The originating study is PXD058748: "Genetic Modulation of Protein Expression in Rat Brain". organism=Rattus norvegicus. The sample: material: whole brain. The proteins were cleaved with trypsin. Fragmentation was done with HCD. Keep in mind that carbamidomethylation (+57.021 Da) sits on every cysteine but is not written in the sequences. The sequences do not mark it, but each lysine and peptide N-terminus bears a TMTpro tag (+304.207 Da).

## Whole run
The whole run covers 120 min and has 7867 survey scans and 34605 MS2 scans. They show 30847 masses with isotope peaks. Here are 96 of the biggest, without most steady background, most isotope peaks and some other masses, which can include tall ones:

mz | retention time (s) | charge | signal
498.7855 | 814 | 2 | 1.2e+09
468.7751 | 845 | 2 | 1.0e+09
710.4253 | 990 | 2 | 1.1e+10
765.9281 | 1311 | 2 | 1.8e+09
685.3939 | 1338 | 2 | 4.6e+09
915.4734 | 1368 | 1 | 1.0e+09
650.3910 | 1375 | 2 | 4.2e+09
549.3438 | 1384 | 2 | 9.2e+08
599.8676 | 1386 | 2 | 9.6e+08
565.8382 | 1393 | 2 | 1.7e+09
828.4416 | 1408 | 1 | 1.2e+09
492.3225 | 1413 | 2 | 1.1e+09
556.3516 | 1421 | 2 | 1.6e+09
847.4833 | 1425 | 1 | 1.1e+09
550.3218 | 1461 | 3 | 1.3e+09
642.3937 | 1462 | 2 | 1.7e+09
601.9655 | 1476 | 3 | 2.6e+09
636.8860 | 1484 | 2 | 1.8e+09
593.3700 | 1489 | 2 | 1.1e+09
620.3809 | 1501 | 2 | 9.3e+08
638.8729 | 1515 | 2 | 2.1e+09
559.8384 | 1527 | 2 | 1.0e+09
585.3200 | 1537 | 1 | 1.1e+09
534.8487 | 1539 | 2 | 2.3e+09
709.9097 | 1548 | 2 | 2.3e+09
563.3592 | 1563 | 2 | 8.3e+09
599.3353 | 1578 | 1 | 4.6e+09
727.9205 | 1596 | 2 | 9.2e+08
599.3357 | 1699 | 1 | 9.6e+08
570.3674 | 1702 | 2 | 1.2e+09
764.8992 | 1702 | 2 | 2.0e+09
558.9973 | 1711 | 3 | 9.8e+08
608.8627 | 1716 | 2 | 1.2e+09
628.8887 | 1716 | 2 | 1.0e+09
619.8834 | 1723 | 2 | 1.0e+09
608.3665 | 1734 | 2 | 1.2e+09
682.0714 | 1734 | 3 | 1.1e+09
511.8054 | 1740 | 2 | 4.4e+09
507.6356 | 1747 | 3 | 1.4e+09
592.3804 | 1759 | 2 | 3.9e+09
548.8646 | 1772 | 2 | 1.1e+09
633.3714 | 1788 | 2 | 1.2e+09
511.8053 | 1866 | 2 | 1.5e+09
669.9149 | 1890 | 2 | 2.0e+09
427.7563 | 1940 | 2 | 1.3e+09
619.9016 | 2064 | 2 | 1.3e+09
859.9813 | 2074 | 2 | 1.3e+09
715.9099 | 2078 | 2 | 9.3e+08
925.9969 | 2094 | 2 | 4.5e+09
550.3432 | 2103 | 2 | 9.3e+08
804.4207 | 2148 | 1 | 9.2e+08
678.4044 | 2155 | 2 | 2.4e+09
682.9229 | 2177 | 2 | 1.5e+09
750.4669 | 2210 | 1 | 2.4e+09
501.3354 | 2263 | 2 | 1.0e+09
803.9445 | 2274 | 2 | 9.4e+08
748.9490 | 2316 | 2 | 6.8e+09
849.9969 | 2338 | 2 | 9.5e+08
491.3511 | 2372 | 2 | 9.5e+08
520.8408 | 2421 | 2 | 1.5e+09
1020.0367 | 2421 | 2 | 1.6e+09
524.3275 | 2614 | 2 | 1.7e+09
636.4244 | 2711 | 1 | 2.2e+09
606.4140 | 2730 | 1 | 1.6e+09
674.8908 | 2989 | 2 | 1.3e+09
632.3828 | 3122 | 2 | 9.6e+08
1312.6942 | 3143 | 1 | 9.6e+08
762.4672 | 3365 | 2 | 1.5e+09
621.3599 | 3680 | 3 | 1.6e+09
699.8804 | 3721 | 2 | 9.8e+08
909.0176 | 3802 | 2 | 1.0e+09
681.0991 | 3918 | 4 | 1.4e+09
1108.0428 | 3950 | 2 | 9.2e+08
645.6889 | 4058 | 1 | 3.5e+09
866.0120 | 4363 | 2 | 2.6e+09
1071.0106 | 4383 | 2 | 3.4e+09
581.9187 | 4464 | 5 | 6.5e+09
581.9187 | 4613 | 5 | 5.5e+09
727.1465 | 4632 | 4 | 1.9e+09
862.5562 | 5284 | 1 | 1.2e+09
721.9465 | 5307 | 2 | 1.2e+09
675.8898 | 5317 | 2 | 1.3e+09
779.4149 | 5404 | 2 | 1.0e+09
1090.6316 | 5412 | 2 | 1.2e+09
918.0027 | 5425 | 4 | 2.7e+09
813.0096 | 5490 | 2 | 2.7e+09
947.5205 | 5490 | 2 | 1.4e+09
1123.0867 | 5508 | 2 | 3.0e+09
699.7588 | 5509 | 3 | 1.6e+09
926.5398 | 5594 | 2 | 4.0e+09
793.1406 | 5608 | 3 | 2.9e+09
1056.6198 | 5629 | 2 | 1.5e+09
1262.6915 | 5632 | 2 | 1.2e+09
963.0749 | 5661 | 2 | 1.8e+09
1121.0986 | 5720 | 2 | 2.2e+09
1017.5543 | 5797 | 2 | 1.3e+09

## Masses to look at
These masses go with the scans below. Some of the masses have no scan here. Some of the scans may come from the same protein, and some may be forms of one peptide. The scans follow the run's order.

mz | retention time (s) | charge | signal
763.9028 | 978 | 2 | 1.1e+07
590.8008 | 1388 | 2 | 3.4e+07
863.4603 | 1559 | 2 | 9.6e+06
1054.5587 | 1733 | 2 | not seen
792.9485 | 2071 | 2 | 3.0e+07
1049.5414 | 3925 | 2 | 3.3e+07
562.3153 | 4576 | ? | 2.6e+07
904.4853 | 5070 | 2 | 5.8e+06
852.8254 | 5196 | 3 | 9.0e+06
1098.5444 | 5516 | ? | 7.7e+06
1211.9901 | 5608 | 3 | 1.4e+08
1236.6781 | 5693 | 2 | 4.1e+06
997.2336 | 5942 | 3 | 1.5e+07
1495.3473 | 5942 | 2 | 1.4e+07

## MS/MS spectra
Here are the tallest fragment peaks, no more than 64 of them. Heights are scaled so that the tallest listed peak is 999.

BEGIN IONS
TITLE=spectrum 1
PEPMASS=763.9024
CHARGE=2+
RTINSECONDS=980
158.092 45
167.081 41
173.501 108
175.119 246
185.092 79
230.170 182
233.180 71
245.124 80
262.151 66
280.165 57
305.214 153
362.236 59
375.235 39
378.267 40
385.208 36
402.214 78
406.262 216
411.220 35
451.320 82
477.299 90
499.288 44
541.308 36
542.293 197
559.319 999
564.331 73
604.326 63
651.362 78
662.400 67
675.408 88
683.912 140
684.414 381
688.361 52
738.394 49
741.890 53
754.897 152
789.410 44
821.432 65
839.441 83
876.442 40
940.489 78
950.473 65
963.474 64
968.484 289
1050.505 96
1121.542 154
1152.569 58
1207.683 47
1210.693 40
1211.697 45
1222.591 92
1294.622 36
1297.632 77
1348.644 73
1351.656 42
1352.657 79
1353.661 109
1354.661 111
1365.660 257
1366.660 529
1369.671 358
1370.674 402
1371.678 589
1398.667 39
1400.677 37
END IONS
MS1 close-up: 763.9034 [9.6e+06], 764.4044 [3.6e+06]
Peak annotations: {"175.119": "y1", "262.151": "y2", "375.235": "y3", "559.319": "y5", "688.361": "y6", "789.410": "y7", "876.442": "y8", "963.474": "y9", "1050.505": "y10", "1121.542": "y11", "406.262": "b1", "477.299": "b2", "564.331": "b3", "651.362": "b4", "738.394": "b5", "839.441": "b6", "968.484": "b7", "1152.569": "b9", "158.092": "y1-NH3", "245.124": "y2-NH3", "541.308": "y5-H2O", "542.293": "y5-NH3", "821.432": "b6-H2O", "950.473": "b7-H2O", "378.267": "a1", "940.489": "a7", "754.897": "precursor-H2O^2", "167.081": "internal PS-H2O", "185.092": "internal PS", "385.208": "internal PSIS", "305.214": "cleaved tag"}
Proposed peptides:
1. TASSSTEPSISR - confident
Source protein: Oxysterol-binding protein (Osbpl6, A6HMH4)

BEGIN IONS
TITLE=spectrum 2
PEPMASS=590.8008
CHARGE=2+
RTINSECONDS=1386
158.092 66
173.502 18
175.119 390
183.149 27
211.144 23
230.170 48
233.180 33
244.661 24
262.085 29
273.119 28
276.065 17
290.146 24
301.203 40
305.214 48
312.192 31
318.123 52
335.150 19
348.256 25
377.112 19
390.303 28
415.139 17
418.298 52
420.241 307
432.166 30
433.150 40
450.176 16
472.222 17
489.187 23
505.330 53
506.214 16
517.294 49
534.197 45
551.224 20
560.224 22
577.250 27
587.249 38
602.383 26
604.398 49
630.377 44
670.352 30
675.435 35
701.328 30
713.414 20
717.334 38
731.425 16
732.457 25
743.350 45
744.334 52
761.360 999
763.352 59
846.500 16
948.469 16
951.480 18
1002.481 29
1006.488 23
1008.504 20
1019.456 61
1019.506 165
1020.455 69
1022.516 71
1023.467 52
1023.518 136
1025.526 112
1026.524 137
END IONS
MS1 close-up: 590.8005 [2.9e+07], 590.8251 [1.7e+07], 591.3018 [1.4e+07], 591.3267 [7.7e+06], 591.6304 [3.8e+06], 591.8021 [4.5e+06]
Peak annotations: {"175.119": "y1", "290.146": "y2", "450.176": "y3", "551.224": "y4", "761.360": "y6", "420.241": "b1", "517.294": "b2", "630.377": "b3", "731.425": "b4", "1006.488": "b6", "158.092": "y1-NH3", "273.119": "y2-NH3", "432.166": "y3-H2O", "433.150": "y3-NH3", "534.197": "y4-NH3", "743.350": "y6-H2O", "744.334": "y6-NH3", "713.414": "b4-H2O", "602.383": "a3", "183.149": "internal PL-CO", "211.144": "internal PL", "262.085": "internal TC", "276.065": "internal CD", "312.192": "internal PLT", "377.112": "internal TCD", "472.222": "internal PLTC", "587.249": "internal PLTCD", "305.214": "cleaved tag"}
Proposed peptides:
1. DPLTCDR - confident
Source protein: C-Jun-amino-terminal kinase-interacting protein 3 (Mapk8ip3, E9PSK7)

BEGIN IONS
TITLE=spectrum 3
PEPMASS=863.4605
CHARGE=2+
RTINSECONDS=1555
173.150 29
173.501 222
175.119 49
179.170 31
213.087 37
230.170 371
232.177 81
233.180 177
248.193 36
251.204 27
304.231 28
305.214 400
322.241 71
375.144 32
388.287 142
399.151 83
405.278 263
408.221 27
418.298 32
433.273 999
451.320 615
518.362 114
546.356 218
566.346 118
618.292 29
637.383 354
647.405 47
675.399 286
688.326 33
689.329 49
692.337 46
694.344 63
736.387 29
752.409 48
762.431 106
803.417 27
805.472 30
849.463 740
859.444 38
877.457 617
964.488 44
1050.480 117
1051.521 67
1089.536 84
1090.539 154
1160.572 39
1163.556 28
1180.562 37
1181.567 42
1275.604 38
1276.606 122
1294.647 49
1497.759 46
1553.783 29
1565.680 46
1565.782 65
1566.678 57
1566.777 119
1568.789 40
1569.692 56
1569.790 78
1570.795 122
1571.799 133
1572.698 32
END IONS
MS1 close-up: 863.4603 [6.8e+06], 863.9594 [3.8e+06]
Peak annotations: {"451.320": "y1", "566.346": "y2", "637.383": "y3", "752.409": "y4", "849.463": "y5", "964.488": "y6", "1051.521": "y7", "1180.562": "y8", "433.273": "b1", "546.356": "b2", "675.399": "b3", "762.431": "b4", "877.457": "b5", "1089.536": "b7", "1160.572": "b8", "1275.604": "b9", "859.444": "b5-H2O", "405.278": "a1", "518.362": "a2", "647.405": "a3", "213.087": "internal DP", "399.151": "internal DPDA", "305.214": "cleaved tag", "1181.567": "y8+i"}
Proposed peptides:
1. QIESDPDADK - confident
Source protein: EH domain binding protein 1 (Ehbp1, A0A8I5ZKB4)

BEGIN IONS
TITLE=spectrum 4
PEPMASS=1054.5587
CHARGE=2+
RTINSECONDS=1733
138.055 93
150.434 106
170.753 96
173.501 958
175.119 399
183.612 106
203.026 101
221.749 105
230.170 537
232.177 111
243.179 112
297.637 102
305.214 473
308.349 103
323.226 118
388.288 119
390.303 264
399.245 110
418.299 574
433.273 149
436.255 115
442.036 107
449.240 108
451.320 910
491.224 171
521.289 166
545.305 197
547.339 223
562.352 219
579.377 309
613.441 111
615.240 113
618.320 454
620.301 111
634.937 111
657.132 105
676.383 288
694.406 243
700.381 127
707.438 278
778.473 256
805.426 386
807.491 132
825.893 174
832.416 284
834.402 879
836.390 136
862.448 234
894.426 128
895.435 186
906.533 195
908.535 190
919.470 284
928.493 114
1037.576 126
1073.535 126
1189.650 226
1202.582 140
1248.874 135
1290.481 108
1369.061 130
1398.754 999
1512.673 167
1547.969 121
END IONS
Peak annotations: {"451.320": "y1", "579.377": "y2", "707.438": "y3", "778.473": "y4", "906.533": "y5", "1189.650": "y8", "418.299": "b1", "547.339": "b2", "676.383": "b3", "805.426": "b4", "862.448": "b5", "919.470": "b6", "1073.535": "b8", "1202.582": "b9", "562.352": "y2-NH3", "390.303": "a1", "305.214": "cleaved tag"}
Proposed peptides:
1. LEEEGGPGEQAQQK - confident
Source protein: Transcription elongation factor A like 5 (Tceal5, M0RDJ7)

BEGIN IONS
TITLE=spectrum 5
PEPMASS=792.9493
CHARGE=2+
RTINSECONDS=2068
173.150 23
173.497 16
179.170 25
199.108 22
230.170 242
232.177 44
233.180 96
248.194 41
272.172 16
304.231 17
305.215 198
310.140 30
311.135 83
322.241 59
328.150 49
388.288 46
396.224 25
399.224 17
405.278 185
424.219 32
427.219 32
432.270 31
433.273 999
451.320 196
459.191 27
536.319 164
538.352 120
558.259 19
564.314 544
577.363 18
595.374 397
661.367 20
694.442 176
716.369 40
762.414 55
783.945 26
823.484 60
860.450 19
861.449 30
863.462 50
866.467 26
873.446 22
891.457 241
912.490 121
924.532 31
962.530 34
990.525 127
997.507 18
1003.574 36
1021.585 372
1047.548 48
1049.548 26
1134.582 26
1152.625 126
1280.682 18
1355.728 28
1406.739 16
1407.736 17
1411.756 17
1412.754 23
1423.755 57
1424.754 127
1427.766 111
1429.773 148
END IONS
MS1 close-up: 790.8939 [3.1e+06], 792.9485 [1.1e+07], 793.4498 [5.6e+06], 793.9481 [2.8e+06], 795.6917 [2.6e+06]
Peak annotations: {"451.320": "y1", "538.352": "y2", "595.374": "y3", "694.442": "y4", "823.484": "y5", "924.532": "y6", "1021.585": "y7", "1152.625": "y8", "433.273": "b1", "564.314": "b2", "661.367": "b3", "762.414": "b4", "891.457": "b5", "990.525": "b6", "1047.548": "b7", "1134.582": "b8", "577.363": "y3-H2O", "1003.574": "y7-H2O", "873.446": "b5-H2O", "405.278": "a1", "536.319": "a2", "863.462": "a5", "962.530": "a6", "783.945": "precursor-H2O^2", "199.108": "internal PT", "310.140": "internal PTE-H2O", "328.150": "internal PTE", "427.219": "internal PTEV", "459.191": "internal MPTE", "305.215": "cleaved tag"}
Proposed peptides:
1. QMPTEVGSK - confident
Source protein: FUN14 domain-containing protein 2 (Fundc2, A0ABK0L7N0)

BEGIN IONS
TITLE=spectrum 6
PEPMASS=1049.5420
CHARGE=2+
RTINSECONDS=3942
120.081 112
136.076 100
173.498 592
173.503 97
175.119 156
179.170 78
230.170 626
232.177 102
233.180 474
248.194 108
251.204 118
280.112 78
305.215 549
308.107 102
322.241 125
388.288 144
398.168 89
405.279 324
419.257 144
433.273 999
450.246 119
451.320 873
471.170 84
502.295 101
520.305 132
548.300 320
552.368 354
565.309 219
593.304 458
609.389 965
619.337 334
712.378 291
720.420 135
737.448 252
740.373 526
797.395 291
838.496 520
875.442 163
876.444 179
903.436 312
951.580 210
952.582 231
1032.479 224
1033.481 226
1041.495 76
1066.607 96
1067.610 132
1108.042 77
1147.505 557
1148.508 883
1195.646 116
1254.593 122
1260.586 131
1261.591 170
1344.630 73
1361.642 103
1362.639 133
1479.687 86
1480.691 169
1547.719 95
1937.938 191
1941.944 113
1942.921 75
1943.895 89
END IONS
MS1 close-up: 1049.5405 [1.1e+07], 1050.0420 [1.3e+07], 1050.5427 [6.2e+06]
Peak annotations: {"451.320": "y1", "552.368": "y2", "609.389": "y3", "737.448": "y4", "838.496": "y5", "951.580": "y6", "1066.607": "y7", "1195.646": "y8", "433.273": "b1", "593.304": "b2", "740.373": "b3", "903.436": "b4", "1032.479": "b5", "1147.505": "b6", "1260.586": "b7", "1361.642": "b8", "720.420": "y4-NH3", "405.279": "a1", "565.309": "a2", "712.378": "a3", "875.442": "a4", "280.112": "internal CF-CO", "308.107": "internal CF", "471.170": "internal CFY", "120.081": "F immonium", "136.076": "Y immonium", "305.215": "cleaved tag", "876.444": "a4+i", "952.582": "y6+i", "1033.481": "b5+i", "1261.591": "b7+i", "1362.639": "b8+i"}
Proposed peptides:
1. QCFYEDITQGTK - confident
Source protein: Transmembrane emp24 domain-containing protein 7 (Tmed7, D3ZTX0)
Looks chimeric with: NEAPEGNLGDFAEFQR/2 at m/z 1049.51, with y1 175.119, y3 450.246, b2 548.300, b3 619.337, y6 797.395, y13 1479.687

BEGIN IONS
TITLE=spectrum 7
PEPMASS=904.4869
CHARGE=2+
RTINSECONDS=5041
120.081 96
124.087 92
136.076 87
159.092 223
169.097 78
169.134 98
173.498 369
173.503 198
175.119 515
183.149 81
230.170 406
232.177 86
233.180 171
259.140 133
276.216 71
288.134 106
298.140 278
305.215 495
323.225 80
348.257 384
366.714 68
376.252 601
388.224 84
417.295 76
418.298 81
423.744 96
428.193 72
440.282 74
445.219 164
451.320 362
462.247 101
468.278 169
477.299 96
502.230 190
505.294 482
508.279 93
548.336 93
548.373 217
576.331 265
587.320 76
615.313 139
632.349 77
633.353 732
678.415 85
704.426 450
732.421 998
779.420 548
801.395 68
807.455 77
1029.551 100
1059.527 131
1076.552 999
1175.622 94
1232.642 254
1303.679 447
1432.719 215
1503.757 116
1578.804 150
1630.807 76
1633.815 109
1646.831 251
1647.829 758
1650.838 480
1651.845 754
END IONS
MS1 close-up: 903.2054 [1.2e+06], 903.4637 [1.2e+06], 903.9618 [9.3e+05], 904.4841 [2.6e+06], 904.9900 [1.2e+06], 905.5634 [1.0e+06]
Peak annotations: {"175.119": "y1", "462.247": "y3", "632.349": "y5", "779.420": "y6", "1076.552": "y9", "1175.622": "y10", "1232.642": "y11", "1303.679": "y12", "1432.719": "y13", "376.252": "b1", "505.294": "b2", "576.331": "b3", "633.353": "b4", "732.421": "b5", "1029.551": "b8", "259.140": "y2-NH3", "445.219": "y3-NH3", "1059.527": "y9-NH3", "348.257": "a1", "477.299": "a2", "548.336": "a3", "704.426": "a5", "169.097": "internal PA", "288.134": "internal WT", "298.140": "internal PAE", "502.230": "internal PAEFG", "615.313": "internal PAEFGI", "120.081": "F immonium", "159.092": "W immonium", "305.215": "cleaved tag"}
Proposed peptides:
1. AEAGVPAEFGIWTR - confident
Source protein: Filamin A (Flna, A0A8I5ZV49)

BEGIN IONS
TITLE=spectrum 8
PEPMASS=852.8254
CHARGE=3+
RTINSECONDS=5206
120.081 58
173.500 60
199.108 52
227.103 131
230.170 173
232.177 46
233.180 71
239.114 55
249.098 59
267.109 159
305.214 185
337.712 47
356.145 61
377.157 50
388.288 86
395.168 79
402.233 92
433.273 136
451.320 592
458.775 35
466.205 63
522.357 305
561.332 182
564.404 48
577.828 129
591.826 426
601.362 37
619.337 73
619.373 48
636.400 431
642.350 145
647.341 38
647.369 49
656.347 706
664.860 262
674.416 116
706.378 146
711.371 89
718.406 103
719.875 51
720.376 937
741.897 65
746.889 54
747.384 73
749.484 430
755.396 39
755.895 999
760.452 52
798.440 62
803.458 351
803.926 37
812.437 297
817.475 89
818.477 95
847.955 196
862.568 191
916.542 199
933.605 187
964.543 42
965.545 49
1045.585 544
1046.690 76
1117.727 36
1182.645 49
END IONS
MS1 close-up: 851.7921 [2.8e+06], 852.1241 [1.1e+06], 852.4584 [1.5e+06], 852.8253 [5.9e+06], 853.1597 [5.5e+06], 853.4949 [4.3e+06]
Peak annotations: {"451.320": "y1", "522.357": "y2", "636.400": "y3", "749.484": "y4", "862.568": "y5", "933.605": "y6", "1046.690": "y7", "1117.727": "y8", "433.273": "b1", "561.332": "b2", "674.416": "b3", "803.458": "b4", "916.542": "b5", "1045.585": "b6", "1182.645": "b7", "591.826": "b7^2", "656.347": "b8^2", "720.376": "b9^2", "755.895": "b10^2", "812.437": "b11^2", "847.955": "b12^2", "619.373": "y3-NH3", "647.341": "b8-H2O^2", "711.371": "b9-H2O^2", "746.889": "b10-H2O^2", "747.384": "b10-NH3^2", "803.926": "b11-NH3^2", "239.114": "internal EH-CO", "249.098": "internal EH-H2O", "267.109": "internal EH", "377.157": "internal HEQ-H2O", "395.168": "internal HEQ", "466.205": "internal HEQA", "305.214": "cleaved tag"}
Proposed peptides:
1. QQLELEHEQALAILNAK - confident
Source protein: RIMS-binding protein 2 (Rimbp2, Q9JIR1)

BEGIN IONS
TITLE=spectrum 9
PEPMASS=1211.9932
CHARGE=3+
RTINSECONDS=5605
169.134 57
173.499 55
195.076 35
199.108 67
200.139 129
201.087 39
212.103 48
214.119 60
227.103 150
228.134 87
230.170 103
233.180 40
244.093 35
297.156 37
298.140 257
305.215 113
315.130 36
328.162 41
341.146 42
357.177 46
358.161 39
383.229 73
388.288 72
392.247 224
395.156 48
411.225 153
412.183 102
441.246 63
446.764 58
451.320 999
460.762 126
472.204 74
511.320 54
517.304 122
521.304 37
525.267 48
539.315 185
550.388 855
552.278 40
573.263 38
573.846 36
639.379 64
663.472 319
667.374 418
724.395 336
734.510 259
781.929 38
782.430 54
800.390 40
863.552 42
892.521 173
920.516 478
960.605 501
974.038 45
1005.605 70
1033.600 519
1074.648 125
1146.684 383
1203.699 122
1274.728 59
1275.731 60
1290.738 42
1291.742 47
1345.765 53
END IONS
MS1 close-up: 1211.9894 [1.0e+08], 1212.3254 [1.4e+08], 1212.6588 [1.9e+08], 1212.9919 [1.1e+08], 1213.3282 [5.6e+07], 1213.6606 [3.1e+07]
Peak annotations: {"451.320": "y1", "550.388": "y2", "663.472": "y3", "734.510": "y4", "863.552": "y5", "960.605": "y6", "1074.648": "y7", "1274.728": "y9", "1345.765": "y10", "392.247": "b1", "539.315": "b2", "667.374": "b3", "724.395": "b4", "920.516": "b6", "1033.600": "b7", "1146.684": "b8", "1203.699": "b9", "1290.738": "b10", "521.304": "b2-H2O", "511.320": "a2", "639.379": "a3", "892.521": "a6", "1005.605": "a7", "199.108": "internal PE-CO", "200.139": "internal NI-CO", "201.087": "internal AE", "212.103": "internal NP", "214.119": "internal VN", "227.103": "internal PE", "228.134": "internal NI", "244.093": "internal EN", "298.140": "internal PEA", "315.130": "internal AEN", "328.162": "internal GGVN", "341.146": "internal ENP", "357.177": "internal NIE", "358.161": "internal IED", "411.225": "internal PEAI", "412.183": "internal AENP", "472.204": "internal NIED", "305.215": "cleaved tag", "1275.731": "y9+i", "1291.742": "b10+i"}
Proposed peptides:
1. SFQGPVLIGSSQGGVNIEDVAAENPEAIVK - confident
Source protein: Succinate--CoA ligase [ADP-forming] subunit beta, mitochondrial (Sucla2, A0A8I6A1U8)

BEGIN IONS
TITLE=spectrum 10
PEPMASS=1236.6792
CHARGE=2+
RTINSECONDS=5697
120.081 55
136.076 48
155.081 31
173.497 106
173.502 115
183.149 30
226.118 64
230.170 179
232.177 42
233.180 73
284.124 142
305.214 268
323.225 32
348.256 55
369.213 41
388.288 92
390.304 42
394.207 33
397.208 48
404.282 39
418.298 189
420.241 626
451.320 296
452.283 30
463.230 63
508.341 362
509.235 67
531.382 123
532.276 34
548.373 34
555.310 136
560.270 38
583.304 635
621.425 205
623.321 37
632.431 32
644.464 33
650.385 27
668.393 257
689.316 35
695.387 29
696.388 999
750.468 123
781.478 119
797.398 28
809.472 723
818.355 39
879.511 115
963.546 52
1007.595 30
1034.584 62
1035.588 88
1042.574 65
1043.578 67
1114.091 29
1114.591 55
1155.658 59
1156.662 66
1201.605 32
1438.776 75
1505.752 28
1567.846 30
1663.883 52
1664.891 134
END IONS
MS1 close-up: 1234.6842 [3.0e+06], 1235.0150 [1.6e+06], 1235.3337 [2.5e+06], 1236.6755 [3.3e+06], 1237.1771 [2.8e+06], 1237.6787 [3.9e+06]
Peak annotations: {"451.320": "y1", "508.341": "y2", "621.425": "y3", "750.468": "y4", "879.511": "y5", "1042.574": "y6", "1155.658": "y7", "1438.776": "y10", "1663.883": "y13", "420.241": "b1", "583.304": "b2", "696.388": "b3", "809.472": "b4", "963.546": "b6", "1034.584": "b7", "555.310": "a2", "668.393": "a3", "781.478": "a4", "155.081": "internal PG", "226.118": "internal PGA", "284.124": "internal PAD", "394.207": "internal PGAPA", "397.208": "internal PADL", "509.235": "internal PGAPAD", "560.270": "internal PADLY", "689.316": "internal PADLYE", "136.076": "Y immonium", "305.214": "cleaved tag", "1043.578": "y6+i", "1156.662": "y7+i"}
Proposed peptides:
1. DYLLPGAPADLYEELGK - confident
Source protein: Divergent protein kinase domain 1B (Dipk1b, Q5FVL3)

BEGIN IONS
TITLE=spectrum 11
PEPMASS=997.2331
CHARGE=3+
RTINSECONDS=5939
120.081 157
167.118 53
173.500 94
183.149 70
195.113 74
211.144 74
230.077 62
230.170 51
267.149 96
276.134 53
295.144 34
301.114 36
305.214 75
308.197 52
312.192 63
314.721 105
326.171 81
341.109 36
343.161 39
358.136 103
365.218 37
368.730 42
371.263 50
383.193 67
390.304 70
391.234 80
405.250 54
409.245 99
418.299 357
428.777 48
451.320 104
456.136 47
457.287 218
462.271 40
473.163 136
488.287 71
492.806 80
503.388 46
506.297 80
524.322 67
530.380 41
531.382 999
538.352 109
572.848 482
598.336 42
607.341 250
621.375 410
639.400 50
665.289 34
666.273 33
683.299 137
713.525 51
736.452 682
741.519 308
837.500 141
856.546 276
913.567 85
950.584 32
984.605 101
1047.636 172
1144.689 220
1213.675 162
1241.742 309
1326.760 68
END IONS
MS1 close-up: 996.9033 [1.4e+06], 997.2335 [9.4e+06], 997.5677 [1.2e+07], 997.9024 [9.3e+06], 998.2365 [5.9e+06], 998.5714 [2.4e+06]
Peak annotations: {"451.320": "y1", "538.352": "y2", "639.400": "y3", "736.452": "y4", "368.730": "y4^2", "837.500": "y5", "950.584": "y6", "1047.636": "y7", "524.322": "y7^2", "1144.689": "y8", "572.848": "y8^2", "1241.742": "y9", "621.375": "y9^2", "418.299": "b1", "531.382": "b2", "741.519": "b4", "856.546": "b5", "913.567": "b6", "984.605": "b7", "1213.675": "b9", "1326.760": "b10", "390.304": "a1", "503.388": "a2", "713.525": "a4", "167.118": "internal PP-CO", "183.149": "internal LP-CO", "195.113": "internal PP", "211.144": "internal LP", "230.077": "internal ND", "267.149": "internal FF-CO", "276.134": "internal FQ", "295.144": "internal FF", "301.114": "internal AND", "308.197": "internal PPL", "312.192": "internal PLT", "326.171": "internal PID", "343.161": "internal NDL", "358.136": "internal DGAN", "383.193": "internal PIDG", "405.250": "internal PPPL", "409.245": "internal PPLT", "506.297": "internal PPPLT", "607.341": "internal PPLTPT", "120.081": "F immonium", "305.214": "cleaved tag"}
Proposed peptides:
1. LLPIDGANDLFFQPPPLTPTSK - confident
Source protein: Protein O-GlcNAcase (Oga, Q8VIJ5)

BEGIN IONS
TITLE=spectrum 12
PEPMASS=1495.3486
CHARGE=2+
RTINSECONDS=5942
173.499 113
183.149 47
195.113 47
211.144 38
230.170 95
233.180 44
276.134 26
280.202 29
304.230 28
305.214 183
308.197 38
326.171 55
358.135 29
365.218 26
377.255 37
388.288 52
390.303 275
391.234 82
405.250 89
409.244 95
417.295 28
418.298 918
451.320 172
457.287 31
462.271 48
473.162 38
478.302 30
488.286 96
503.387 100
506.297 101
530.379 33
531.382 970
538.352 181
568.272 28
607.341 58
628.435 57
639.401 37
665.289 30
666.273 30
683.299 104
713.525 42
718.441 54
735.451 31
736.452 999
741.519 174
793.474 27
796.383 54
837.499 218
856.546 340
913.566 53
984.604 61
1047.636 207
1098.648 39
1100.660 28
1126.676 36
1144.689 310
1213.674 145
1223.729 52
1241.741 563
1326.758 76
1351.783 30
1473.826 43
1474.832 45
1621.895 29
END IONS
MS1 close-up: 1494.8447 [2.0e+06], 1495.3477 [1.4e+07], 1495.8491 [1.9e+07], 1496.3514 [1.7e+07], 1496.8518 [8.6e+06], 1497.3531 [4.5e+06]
The same neutral mass as scan 11, in a different charge state and at about the same time. Recurring here: that scan's y1, y2, y3, y4, y5, y7, y8 and y9.
Peak annotations: {"451.320": "y1", "538.352": "y2", "639.401": "y3", "736.452": "y4", "837.499": "y5", "1047.636": "y7", "1144.689": "y8", "1241.741": "y9", "418.298": "b1", "531.382": "b2", "628.435": "b3", "741.519": "b4", "856.546": "b5", "913.566": "b6", "984.604": "b7", "1098.648": "b8", "1213.674": "b9", "1326.758": "b10", "1473.826": "b11", "718.441": "y4-H2O", "1126.676": "y8-H2O", "1223.729": "y9-H2O", "1351.783": "y10-H2O", "390.303": "a1", "503.387": "a2", "713.525": "a4", "183.149": "internal LP-CO", "195.113": "internal PP", "211.144": "internal LP", "276.134": "internal FQ", "308.197": "internal PPL", "326.171": "internal PID", "358.135": "internal DGAN", "405.250": "internal PPPL", "409.244": "internal PPLT", "506.297": "internal PPPLT", "568.272": "internal PIDGAN", "607.341": "internal PPLTPT", "305.214": "cleaved tag", "1474.832": "b11+i"}
Proposed peptides:
1. LLPIDGANDLFFQPPPLTPTSK - confident
Source protein: Protein O-GlcNAcase (Oga, Q8VIJ5)

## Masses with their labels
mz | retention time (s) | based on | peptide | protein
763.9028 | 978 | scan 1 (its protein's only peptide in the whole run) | TASSSTEPSISR | Osbpl6 (rests on one peptide)
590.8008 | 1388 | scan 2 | DPLTCDR | Mapk8ip3
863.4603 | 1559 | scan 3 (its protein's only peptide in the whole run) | QIESDPDADK | Ehbp1 (rests on one peptide)
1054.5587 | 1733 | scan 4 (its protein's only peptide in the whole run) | LEEEGGPGEQAQQK | Tceal5 (rests on one peptide)
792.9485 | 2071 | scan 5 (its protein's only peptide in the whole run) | QMPTEVGSK | Fundc2 (rests on one peptide)
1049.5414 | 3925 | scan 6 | QCFYEDITQGTK | Tmed7
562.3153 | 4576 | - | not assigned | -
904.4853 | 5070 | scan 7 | AEAGVPAEFGIWTR | Flna
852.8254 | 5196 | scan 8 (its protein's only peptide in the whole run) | QQLELEHEQALAILNAK | Rimbp2 (rests on one peptide)
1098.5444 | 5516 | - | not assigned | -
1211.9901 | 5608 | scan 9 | SFQGPVLIGSSQGGVNIEDVAAENPEAIVK | Sucla2
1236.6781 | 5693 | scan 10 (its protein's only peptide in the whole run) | DYLLPGAPADLYEELGK | Dipk1b (rests on one peptide)
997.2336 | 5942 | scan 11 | LLPIDGANDLFFQPPPLTPTSK | Oga
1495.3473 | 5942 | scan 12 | LLPIDGANDLFFQPPPLTPTSK | Oga